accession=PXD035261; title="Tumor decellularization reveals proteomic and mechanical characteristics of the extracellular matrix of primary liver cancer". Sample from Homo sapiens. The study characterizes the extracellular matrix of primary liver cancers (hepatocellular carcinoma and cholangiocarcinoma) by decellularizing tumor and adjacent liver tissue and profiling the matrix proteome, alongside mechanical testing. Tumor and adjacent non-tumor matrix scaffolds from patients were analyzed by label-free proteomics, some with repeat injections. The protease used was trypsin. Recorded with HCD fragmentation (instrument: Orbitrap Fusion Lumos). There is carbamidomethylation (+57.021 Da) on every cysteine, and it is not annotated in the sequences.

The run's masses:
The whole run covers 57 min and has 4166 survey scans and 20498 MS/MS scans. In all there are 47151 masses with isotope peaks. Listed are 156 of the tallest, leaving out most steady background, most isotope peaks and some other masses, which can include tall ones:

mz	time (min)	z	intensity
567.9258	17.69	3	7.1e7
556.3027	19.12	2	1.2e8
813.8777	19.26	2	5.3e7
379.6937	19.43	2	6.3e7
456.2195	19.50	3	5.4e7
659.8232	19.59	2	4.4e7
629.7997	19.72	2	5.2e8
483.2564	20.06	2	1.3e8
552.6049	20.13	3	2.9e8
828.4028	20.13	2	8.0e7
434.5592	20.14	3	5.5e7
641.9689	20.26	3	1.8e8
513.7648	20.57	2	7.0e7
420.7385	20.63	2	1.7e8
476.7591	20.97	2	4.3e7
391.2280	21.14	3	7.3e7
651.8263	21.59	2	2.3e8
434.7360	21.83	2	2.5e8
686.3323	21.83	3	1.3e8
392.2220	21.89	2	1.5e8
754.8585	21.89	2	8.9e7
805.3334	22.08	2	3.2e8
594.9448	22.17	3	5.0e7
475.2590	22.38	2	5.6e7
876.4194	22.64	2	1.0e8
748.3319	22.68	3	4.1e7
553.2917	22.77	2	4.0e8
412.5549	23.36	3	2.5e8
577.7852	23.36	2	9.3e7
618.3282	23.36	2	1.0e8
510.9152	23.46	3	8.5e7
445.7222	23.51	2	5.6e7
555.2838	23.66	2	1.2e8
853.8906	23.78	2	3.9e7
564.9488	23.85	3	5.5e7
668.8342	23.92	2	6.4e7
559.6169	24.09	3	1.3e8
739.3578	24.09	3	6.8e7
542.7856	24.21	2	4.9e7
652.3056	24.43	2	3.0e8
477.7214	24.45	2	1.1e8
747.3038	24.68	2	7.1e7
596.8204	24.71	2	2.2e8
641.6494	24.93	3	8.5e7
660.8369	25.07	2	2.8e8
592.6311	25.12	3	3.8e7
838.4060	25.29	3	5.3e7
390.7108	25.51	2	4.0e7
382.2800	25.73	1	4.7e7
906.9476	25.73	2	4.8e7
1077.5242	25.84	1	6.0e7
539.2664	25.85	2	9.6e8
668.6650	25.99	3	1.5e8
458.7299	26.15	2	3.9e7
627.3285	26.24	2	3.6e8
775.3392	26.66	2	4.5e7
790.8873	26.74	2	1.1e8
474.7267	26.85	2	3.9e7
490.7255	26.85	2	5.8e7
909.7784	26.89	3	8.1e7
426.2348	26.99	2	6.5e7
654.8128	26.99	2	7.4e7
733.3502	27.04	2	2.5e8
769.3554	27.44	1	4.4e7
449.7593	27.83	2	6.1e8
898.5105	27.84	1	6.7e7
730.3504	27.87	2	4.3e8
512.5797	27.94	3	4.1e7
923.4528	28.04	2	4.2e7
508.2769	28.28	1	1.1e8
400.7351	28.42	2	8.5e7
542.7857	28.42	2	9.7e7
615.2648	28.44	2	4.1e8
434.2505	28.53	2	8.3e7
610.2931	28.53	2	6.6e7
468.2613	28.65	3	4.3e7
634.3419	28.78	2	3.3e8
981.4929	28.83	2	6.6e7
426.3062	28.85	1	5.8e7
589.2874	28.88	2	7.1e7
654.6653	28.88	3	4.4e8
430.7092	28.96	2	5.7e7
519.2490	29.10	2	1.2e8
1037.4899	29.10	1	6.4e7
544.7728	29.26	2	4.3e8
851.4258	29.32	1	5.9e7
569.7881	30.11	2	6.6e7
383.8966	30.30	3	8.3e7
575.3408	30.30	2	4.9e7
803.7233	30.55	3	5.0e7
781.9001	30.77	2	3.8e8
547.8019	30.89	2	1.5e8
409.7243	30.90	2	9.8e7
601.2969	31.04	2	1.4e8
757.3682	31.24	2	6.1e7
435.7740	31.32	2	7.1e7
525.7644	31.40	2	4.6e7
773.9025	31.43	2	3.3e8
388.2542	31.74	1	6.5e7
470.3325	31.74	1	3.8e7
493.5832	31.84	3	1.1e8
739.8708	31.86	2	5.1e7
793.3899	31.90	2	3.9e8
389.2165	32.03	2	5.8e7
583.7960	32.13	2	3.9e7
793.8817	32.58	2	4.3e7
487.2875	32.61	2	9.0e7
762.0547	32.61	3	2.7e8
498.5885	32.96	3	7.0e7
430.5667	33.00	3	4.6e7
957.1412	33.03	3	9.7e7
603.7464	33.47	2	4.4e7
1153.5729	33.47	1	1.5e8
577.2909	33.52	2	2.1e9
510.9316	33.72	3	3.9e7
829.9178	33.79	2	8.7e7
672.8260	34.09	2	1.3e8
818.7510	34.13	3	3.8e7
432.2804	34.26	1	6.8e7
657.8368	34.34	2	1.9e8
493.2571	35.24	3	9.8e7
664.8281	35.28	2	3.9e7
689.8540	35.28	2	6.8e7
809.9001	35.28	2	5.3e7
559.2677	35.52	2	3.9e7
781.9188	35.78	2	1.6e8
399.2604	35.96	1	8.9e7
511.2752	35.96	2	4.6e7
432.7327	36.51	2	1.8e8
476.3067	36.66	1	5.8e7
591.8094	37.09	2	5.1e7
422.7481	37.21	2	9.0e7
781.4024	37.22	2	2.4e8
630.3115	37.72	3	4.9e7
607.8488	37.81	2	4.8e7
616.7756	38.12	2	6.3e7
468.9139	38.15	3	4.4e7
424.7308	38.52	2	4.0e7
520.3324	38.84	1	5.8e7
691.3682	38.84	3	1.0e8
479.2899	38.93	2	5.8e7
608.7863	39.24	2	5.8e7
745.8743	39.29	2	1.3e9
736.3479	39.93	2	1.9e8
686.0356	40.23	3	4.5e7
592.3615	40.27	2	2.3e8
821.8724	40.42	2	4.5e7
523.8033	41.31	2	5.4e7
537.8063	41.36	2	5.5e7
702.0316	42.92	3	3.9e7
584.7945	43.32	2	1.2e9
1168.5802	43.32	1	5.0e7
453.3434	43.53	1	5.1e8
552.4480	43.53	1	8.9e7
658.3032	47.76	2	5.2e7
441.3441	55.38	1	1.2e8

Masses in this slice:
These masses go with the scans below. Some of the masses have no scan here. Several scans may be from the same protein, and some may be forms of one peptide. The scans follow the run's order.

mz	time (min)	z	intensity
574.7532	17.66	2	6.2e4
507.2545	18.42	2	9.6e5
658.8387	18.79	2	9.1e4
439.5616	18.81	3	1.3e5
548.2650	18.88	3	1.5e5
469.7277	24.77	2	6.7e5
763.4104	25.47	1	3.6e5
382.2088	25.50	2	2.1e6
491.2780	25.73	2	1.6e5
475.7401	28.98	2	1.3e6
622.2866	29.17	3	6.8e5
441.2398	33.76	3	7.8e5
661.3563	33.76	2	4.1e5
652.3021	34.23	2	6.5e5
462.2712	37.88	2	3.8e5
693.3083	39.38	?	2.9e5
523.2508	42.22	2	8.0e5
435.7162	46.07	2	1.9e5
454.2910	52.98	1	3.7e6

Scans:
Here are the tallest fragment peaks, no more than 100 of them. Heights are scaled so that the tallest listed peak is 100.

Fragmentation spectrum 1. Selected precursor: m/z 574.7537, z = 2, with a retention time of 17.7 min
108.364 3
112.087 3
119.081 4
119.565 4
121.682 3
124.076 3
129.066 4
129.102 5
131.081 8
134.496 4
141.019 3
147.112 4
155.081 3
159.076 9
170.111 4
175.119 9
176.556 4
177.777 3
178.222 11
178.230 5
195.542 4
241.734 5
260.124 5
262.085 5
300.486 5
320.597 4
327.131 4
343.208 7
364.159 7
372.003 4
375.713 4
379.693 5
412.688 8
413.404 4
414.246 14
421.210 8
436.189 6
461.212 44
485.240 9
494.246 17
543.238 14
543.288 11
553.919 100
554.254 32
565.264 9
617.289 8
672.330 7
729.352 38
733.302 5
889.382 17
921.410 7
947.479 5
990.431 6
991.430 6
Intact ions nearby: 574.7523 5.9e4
Peak identities: 112.087: immonium R-NH3, 131.081: a2, 159.076: b2, 175.119: y1, 260.124: b3, 343.208: y3, 414.246: y4, 436.189: y8-H2O^2, 543.288: y5, 672.330: y6, 729.352: y7, 889.382: y8, 990.431: y9, 991.430: y9+i
ID: SATCGEEAPAR
Estimated confidence: 99%

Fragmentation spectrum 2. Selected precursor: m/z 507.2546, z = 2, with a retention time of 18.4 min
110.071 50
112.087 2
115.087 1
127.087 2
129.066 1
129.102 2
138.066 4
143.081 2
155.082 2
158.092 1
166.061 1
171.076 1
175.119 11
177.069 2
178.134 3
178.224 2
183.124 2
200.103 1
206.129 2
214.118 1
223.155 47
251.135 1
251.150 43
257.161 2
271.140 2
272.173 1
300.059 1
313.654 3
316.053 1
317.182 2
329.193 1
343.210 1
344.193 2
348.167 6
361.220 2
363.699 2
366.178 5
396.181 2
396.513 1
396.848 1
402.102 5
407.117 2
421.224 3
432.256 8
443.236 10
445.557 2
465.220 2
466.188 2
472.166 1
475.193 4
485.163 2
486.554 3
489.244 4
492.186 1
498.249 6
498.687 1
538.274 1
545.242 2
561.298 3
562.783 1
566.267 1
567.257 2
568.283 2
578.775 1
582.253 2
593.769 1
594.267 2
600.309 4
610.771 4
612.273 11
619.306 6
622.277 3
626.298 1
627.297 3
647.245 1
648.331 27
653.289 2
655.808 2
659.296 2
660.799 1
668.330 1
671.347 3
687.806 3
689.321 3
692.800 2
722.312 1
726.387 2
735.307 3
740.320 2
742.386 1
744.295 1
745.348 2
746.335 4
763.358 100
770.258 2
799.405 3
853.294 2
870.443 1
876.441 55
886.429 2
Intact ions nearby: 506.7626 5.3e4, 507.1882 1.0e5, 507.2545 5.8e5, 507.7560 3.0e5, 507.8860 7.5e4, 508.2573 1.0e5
Peak identities: 110.071: immonium H, 112.087: immonium R-NH3, 158.092: y1-NH3, 175.119: y1, 223.155: a2, 251.150: b2, 257.161: y2-NH3, 343.210: y3-H2O, 344.193: y3-NH3, 348.167: b3-H2O, 361.220: y3, 366.178: b3, 432.256: y4, 498.249: parent-H2O^2, 561.298: y5, 582.253: b5, 648.331: y6, 653.289: b6, 722.312: b7-H2O, 740.320: b7, 745.348: y7-H2O, 746.335: y7-NH3, 763.358: y7, 876.441: y8
ID: HLDSEASVR
Estimated confidence: 99%

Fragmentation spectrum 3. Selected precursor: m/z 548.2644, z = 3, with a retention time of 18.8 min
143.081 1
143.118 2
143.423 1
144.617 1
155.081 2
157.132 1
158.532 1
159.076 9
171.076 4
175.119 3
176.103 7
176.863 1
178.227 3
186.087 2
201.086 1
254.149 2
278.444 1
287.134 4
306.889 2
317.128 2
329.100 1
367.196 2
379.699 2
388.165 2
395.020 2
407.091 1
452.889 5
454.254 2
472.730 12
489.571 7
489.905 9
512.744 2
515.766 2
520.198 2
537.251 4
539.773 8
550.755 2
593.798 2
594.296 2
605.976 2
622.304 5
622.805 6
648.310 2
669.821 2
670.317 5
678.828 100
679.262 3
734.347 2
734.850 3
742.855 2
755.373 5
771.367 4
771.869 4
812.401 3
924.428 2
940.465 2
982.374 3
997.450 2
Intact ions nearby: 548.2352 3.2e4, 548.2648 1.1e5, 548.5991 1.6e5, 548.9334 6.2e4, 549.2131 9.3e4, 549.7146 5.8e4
Peak identities: 143.081: int P(ox)G-CO, 159.076: b2, 171.076: int P(ox)G, 175.119: y1, 186.087: int GQ, 287.134: b3, 379.699: y7^2, 452.889: y13^3, 472.730: y9^2, 537.251: y10^2, 593.798: y11^2, 594.296: y11^2+i, 622.304: y12^2, 622.805: y12^2+i, 669.821: y13-H2O^2, 670.317: y13-NH3^2, 678.828: y13^2, 734.347: y14-NH3^2, 734.850: y14-NH3^2+i, 742.855: y14^2, 771.367: y15^2, 771.869: y15^2+i
ID: TGQP(ox)GLEGERGP(ox)P(ox)GSR
Estimated confidence: 75%

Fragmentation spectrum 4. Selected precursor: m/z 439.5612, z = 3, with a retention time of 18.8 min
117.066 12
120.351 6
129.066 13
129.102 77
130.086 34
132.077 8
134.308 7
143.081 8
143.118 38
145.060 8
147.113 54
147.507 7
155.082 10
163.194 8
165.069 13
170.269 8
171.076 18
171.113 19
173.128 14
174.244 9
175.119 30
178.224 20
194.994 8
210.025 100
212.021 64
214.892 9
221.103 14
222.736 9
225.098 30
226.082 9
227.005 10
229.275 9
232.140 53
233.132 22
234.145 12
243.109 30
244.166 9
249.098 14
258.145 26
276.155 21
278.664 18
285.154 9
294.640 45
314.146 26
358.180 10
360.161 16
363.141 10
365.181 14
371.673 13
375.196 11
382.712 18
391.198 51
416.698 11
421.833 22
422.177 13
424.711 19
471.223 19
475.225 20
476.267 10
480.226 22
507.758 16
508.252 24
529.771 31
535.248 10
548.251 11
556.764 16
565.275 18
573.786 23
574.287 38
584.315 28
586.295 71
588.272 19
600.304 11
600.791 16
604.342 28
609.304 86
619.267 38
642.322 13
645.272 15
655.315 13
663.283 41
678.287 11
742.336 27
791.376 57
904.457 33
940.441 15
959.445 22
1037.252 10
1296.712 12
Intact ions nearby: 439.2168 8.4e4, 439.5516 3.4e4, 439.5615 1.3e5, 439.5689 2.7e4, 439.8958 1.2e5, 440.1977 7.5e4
Peak identities: 129.102: y1-H2O, 130.086: y1-NH3, 143.118: a2, 147.113: y1, 171.113: b2, 258.145: y2-H2O, 276.155: y2, 285.154: b3, 314.146: int ANQ, 507.758: y8-H2O^2, 508.252: y8-NH3^2, 565.275: y9-NH3^2, 573.786: y9^2, 600.304: y10-H2O^2, 600.791: y10-NH3^2, 609.304: y10^2, 645.272: y5-H2O, 663.283: y5, 791.376: y6, 904.457: y7
ID: VANQIKEEEEK
Estimated confidence: 99%

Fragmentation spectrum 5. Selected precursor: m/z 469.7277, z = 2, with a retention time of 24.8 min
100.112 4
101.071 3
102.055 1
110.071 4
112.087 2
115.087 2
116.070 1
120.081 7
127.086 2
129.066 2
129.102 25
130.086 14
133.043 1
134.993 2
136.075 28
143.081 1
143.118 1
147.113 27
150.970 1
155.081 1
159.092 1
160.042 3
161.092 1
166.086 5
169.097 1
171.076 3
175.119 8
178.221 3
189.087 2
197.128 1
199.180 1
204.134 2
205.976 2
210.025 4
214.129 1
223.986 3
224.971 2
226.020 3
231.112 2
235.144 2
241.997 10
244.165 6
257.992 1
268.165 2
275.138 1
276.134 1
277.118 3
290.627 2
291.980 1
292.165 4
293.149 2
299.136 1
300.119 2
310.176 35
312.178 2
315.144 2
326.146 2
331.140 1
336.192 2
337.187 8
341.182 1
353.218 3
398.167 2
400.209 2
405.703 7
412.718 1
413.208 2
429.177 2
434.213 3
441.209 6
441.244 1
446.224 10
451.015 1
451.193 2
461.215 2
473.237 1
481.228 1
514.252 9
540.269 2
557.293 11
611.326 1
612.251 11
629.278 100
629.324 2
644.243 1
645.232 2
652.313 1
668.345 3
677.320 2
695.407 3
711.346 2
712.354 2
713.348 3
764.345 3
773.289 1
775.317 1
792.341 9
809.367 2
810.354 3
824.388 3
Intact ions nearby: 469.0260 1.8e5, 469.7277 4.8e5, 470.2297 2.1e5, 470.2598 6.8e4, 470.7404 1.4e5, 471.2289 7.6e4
Peak identities: 112.087: immonium R-NH3, 129.102: y1-H2O, 130.086: y1-NH3, 136.075: immonium Y, 147.113: y1, 159.092: immonium W, 214.129: b2, 292.165: y2-H2O, 293.149: y2-NH3, 310.176: y2, 315.144: b5^2, 400.209: b3, 461.215: parent-NH3^2, 514.252: b4, 612.251: b5-NH3, 629.278: b5, 764.345: a6, 775.317: b6-NH3, 792.341: b6
ID: RGWNDYK
Estimated confidence: 95%

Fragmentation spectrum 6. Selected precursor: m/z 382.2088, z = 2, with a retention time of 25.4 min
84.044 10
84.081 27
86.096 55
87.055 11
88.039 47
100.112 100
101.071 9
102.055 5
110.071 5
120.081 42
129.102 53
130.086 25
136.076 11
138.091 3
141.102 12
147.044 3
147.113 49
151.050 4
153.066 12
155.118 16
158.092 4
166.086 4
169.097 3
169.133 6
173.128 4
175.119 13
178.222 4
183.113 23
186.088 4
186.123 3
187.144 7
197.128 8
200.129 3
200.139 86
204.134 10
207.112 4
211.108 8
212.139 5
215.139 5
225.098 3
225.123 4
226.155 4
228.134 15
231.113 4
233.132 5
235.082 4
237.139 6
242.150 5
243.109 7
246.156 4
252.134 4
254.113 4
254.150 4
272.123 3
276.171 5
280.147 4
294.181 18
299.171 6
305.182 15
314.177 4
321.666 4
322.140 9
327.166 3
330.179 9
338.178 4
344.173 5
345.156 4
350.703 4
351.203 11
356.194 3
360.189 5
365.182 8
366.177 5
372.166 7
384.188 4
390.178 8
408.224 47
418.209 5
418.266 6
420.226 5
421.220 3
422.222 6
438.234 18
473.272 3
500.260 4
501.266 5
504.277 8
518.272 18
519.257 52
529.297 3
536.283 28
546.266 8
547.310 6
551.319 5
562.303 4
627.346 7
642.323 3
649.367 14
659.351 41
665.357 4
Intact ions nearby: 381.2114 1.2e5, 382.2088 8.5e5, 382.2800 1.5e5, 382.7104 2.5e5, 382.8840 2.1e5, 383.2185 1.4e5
Peak identities: 84.044: immonium Q-NH3, 84.081: immonium K-NH3, 86.096: immonium L/I, 87.055: a1, 101.071: immonium Q, 120.081: immonium F, 129.102: y1-H2O, 130.086: y1-NH3, 147.113: y1, 200.139: a2, 211.108: b2-NH3, 228.134: b2, 243.109: int QGG, 276.171: y2-H2O, 294.181: y2, 299.171: int LQG, 338.178: b3-H2O, 351.203: y3, 356.194: b3, 390.178: int QGGF, 408.224: y4, 519.257: y5-NH3, 536.283: y5, 649.367: y6
ID: NLQGGFK
Estimated confidence: 99%

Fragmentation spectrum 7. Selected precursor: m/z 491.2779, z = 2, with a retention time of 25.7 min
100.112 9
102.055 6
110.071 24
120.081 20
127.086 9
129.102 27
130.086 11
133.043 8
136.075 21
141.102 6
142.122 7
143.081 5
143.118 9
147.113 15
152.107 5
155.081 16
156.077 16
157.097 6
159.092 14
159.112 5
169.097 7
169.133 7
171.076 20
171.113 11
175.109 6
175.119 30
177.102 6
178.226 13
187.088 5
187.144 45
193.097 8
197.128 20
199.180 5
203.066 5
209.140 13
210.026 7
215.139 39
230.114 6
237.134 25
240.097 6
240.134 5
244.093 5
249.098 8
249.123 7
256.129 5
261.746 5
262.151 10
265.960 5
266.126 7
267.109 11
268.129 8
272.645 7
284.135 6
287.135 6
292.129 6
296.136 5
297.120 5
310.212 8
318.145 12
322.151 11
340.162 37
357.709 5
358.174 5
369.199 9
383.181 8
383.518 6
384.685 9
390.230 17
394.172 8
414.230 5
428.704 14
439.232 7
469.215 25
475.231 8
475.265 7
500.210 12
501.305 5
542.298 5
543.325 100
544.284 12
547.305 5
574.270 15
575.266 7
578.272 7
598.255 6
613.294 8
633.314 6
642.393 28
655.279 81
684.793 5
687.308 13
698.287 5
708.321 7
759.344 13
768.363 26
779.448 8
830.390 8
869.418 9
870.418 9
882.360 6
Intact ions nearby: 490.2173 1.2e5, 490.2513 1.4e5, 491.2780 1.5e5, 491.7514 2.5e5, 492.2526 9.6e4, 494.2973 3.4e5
Peak identities: 110.071: immonium H, 175.109: a2, 175.119: y1, 322.151: b3-H2O, 340.162: b3, 390.230: y7^2, 439.232: b4, 543.325: y5, 642.393: y6, 779.448: y7
ID: TTHVPTLGR
Estimated confidence: 95%

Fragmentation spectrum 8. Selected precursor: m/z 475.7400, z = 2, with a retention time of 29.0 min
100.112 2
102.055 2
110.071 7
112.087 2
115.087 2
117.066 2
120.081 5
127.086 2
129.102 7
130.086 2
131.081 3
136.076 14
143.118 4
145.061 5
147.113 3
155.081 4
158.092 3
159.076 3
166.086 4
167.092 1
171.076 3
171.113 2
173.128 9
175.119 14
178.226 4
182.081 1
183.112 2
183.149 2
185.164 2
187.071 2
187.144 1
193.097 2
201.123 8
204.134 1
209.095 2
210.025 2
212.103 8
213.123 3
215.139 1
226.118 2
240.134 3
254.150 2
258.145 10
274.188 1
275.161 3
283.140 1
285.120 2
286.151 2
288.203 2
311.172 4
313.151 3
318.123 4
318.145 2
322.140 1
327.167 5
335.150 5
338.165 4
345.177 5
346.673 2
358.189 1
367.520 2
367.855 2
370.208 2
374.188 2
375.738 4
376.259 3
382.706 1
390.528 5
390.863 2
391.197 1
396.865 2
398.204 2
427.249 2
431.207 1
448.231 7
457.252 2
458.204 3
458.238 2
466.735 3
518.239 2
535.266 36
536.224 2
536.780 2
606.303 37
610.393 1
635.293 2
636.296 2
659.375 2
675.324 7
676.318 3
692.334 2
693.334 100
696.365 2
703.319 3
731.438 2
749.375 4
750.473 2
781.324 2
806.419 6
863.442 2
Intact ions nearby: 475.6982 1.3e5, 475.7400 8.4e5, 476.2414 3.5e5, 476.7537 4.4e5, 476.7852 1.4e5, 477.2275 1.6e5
Peak identities: 112.087: immonium R-NH3, 117.066: a2, 131.081: int SA-CO, 143.118: int GL-CO, 145.061: b2, 158.092: y1-NH3, 159.076: int SA, 171.113: int GL, 173.128: int LS-CO, 175.119: y1, 183.112: int LS-H2O, 201.123: int LS, 240.134: b3-H2O, 258.145: b3, 318.123: y2-NH3, 327.167: b4-H2O, 335.150: y2, 338.165: y6-H2O^2, 345.177: b4, 398.204: b5-H2O, 431.207: y3-NH3, 448.231: y3, 466.735: parent-H2O^2, 518.239: y4-NH3, 535.266: y4, 606.303: y5, 675.324: y6-H2O, 693.334: y6, 806.419: y7, 863.442: y8
ID: SGLSASLCR
Estimated confidence: 99%

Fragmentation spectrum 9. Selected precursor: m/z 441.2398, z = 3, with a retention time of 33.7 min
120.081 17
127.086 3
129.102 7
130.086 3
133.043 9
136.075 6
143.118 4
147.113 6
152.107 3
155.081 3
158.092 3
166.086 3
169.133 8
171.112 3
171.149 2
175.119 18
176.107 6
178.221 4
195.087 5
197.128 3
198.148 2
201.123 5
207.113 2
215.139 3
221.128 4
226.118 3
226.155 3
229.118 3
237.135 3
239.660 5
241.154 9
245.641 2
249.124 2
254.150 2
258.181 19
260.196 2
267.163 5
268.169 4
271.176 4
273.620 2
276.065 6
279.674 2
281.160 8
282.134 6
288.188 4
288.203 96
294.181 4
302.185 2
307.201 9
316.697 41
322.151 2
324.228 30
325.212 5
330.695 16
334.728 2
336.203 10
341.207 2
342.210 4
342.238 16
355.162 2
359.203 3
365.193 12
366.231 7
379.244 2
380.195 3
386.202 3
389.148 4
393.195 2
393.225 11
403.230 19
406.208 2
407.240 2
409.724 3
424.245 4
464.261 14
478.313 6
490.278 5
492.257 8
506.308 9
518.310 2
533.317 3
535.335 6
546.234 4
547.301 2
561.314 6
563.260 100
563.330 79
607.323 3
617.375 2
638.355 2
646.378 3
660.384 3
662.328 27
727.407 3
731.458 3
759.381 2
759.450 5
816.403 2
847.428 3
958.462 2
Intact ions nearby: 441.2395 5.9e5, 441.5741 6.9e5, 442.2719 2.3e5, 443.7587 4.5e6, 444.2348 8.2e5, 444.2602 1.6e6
Peak identities: 127.086: int GP-CO, 133.043: immonium C(cam), 143.118: int GI-CO, 155.081: int GP, 158.092: y1-NH3, 169.133: int PV-CO, 171.112: int GI, 171.149: a2, 175.119: y1, 195.087: int HG, 197.128: int PV, 201.123: int DL-CO, 229.118: int DL, 237.135: int VH, 254.150: int GPV, 271.176: y2-NH3, 273.620: y4-NH3^2, 276.065: int CD, 282.134: y4^2, 288.203: y2, 330.695: b7^2, 336.203: b3, 365.193: int HGIG, 380.195: y6^2, 386.202: y3-NH3, 389.148: int CDL, 393.225: b4, 403.230: y3, 407.240: int VHGI, 478.313: a5, 506.308: b5, 535.335: a6, 546.234: y4-NH3, 563.260: y4, 563.330: b6, 660.384: b7, 662.328: y5, 731.458: a8, 759.381: y6, 759.450: b8, 816.403: y7
ID: VVHGIGPVCDLR
Estimated confidence: 99%

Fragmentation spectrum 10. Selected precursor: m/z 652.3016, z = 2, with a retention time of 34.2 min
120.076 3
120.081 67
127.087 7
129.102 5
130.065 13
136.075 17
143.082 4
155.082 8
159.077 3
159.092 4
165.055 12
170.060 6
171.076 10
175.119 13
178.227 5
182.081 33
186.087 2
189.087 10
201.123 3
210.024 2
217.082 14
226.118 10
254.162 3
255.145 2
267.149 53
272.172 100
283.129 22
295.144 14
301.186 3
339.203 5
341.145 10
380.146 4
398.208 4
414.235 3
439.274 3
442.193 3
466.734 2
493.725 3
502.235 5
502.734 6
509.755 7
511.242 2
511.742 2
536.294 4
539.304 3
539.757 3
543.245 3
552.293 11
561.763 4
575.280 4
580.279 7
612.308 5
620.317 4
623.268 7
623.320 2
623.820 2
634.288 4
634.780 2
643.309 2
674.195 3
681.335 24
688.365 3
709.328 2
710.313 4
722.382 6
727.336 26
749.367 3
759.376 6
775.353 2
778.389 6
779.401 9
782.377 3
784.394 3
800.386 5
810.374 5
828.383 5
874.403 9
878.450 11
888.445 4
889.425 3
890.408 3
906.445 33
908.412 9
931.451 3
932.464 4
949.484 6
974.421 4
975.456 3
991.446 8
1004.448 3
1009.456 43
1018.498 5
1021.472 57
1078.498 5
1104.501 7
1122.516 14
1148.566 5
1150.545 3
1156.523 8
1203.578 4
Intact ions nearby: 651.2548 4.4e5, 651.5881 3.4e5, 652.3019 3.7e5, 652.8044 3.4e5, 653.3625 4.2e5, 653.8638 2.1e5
Peak identities: 120.081: immonium F, 136.075: immonium Y, 182.081: y1, 189.087: int DT-CO, 217.082: int DT, 226.118: int PQ, 267.149: a2, 283.129: y2, 295.144: b2, 341.145: int PQD, 380.146: y3-H2O, 442.193: int PQDT, 502.235: b8-H2O^2, 502.734: b8-H2O^2+i, 511.242: b8^2, 511.742: b8^2+i, 552.293: b4, 561.763: b9^2, 623.268: y5, 681.335: b5, 778.389: b6, 878.450: a7, 889.425: b7-NH3, 890.408: y7-H2O, 906.445: b7, 908.412: y7, 991.446: y8-H2O, 1004.448: b8-NH3, 1009.456: y8, 1021.472: b8, 1104.501: b9-H2O, 1122.516: b9, 1156.523: y9
ID: FFTREPQDTY
Estimated confidence: 99%

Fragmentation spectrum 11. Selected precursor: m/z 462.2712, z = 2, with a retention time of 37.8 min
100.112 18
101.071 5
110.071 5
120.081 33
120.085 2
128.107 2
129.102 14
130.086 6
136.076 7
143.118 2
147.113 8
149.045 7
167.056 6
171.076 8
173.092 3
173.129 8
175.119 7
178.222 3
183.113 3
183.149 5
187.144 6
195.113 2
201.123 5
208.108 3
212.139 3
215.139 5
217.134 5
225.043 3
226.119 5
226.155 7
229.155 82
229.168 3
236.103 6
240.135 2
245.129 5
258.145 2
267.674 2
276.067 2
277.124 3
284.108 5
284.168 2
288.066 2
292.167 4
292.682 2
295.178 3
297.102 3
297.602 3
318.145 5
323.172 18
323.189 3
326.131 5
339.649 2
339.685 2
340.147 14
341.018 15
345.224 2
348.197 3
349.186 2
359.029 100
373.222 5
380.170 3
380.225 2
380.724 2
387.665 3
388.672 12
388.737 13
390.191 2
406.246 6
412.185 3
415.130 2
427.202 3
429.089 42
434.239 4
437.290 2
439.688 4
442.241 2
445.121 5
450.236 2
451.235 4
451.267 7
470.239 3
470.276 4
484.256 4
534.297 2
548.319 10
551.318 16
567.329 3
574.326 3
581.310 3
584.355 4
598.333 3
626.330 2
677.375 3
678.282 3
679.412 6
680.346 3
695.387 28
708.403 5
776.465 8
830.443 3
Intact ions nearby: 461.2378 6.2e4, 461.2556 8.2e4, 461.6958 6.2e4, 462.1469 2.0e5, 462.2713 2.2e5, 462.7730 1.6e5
Peak identities: 101.071: immonium Q, 120.081: immonium F, 217.134: a2, 229.155: y2, 245.129: b2, 284.168: b5^2, 323.172: int PPQ, 339.685: b6-NH3^2, 345.224: a3, 348.197: b6^2, 373.222: b3, 380.225: y7-NH3^2, 388.737: y7^2, 451.267: int KPPQ, 470.276: b4, 534.297: y5-NH3, 548.319: int PKPPQ, 551.318: y5, 567.329: b5, 677.375: b6-H2O, 679.412: y6, 695.387: b6, 776.465: y7
ID: FPKPPQPI
Estimated confidence: 98%

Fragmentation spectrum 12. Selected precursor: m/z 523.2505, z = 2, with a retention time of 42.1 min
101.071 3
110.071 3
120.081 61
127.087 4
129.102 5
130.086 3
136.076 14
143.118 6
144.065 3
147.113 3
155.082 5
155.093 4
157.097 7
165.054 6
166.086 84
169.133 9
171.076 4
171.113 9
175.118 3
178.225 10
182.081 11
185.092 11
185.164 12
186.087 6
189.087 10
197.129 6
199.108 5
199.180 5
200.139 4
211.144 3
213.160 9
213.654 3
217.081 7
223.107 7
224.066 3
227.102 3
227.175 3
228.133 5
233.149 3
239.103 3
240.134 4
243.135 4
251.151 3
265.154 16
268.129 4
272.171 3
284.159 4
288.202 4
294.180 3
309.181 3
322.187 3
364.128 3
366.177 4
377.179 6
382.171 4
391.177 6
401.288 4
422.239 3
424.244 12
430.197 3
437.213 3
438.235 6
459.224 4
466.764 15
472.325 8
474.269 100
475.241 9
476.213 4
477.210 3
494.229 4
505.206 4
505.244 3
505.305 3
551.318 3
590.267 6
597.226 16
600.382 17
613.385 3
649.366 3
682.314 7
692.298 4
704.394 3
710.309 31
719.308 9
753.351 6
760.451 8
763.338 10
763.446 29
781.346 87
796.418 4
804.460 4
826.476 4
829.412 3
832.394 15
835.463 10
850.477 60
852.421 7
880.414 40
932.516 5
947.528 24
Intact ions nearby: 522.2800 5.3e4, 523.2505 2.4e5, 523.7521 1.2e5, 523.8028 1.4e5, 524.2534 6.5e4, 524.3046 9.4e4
Peak identities: 101.071: immonium Q, 110.071: immonium H, 120.081: immonium F, 166.086: y1, 189.087: a2, 217.081: b2, 265.154: y2, 322.187: int HLA, 366.177: int DHL, 382.171: b7-H2O^2, 391.177: b7^2, 437.213: int DHLA, 597.226: b5, 682.314: a6, 692.298: b6-H2O, 710.309: b6, 753.351: a7, 763.338: b7-H2O, 781.346: b7, 829.412: y7, 852.421: a8, 880.414: b8
ID: DTQDHLAVF
Estimated confidence: 95%

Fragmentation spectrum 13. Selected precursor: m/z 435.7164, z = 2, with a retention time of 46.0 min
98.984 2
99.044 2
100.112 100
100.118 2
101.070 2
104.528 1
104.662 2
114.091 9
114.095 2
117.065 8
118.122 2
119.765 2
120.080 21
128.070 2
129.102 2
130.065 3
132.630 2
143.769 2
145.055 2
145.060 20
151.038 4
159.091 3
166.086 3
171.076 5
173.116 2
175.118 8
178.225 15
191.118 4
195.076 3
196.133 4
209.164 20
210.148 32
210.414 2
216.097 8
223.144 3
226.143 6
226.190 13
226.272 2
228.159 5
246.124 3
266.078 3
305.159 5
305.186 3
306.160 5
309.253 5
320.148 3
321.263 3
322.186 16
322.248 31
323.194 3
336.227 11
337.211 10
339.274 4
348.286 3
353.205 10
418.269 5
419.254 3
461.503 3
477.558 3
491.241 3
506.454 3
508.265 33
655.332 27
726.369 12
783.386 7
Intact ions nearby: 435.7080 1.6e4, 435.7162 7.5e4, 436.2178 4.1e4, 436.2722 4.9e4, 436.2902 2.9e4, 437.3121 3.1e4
Peak identities: 117.065: a2, 120.080: immonium F, 145.060: b2, 159.091: immonium W, 175.118: y1, 216.097: b3, 305.159: y2-NH3, 322.186: y2, 491.241: y3-NH3, 508.265: y3, 655.332: y4, 726.369: y5, 783.386: y6
ID: SGAFWFR
Estimated confidence: 99%

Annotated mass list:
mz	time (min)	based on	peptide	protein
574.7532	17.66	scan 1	SATCGEEAPAR	LAMA5
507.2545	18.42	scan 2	HLDSEASVR	LAMA5
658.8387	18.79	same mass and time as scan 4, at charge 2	VANQIKEEEEK	SEC23IP
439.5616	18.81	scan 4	VANQIKEEEEK	SEC23IP
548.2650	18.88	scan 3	TGQP(ox)GLEGERGP(ox)P(ox)GSR (uncertain)	COL5A3, if the peptide is right
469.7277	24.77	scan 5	RGWNDYK	MFAP4
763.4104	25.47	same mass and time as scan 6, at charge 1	NLQGGFK	FBLN5
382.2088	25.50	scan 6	NLQGGFK	FBLN5
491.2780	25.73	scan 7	TTHVPTLGR	LAMA5
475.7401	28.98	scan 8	SGLSASLCR	SLC25A10
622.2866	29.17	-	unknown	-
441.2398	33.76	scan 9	VVHGIGPVCDLR	SEC23IP
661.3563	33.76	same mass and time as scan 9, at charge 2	VVHGIGPVCDLR	SEC23IP
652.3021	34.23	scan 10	FFTREPQDTY	CLU
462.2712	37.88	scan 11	FPKPPQPI	LAMA5
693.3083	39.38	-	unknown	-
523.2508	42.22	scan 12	DTQDHLAVF	LAMA5
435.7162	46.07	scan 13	SGAFWFR	MFAP4
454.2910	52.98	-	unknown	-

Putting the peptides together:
- Scans 1, 2, 7, 11 and 12: 5 peptides of Laminin subunit alpha-5 (LAMA5, O15230). These scans cover residues 61-71, 1157-1174, 1225-1232 and 1290-1298 of its 3695 residues.
- Scans 4 and 9: 2 peptides of SEC23-interacting protein (SEC23IP, Q9Y6Y8). These scans cover residues 449-460 and 905-915 of its 1000 residues.
- Scans 5 and 13: 2 peptides of Microfibril-associated glycoprotein 4 (MFAP4, P55083). These scans cover residues 94-100 and 204-210 of its 255 residues.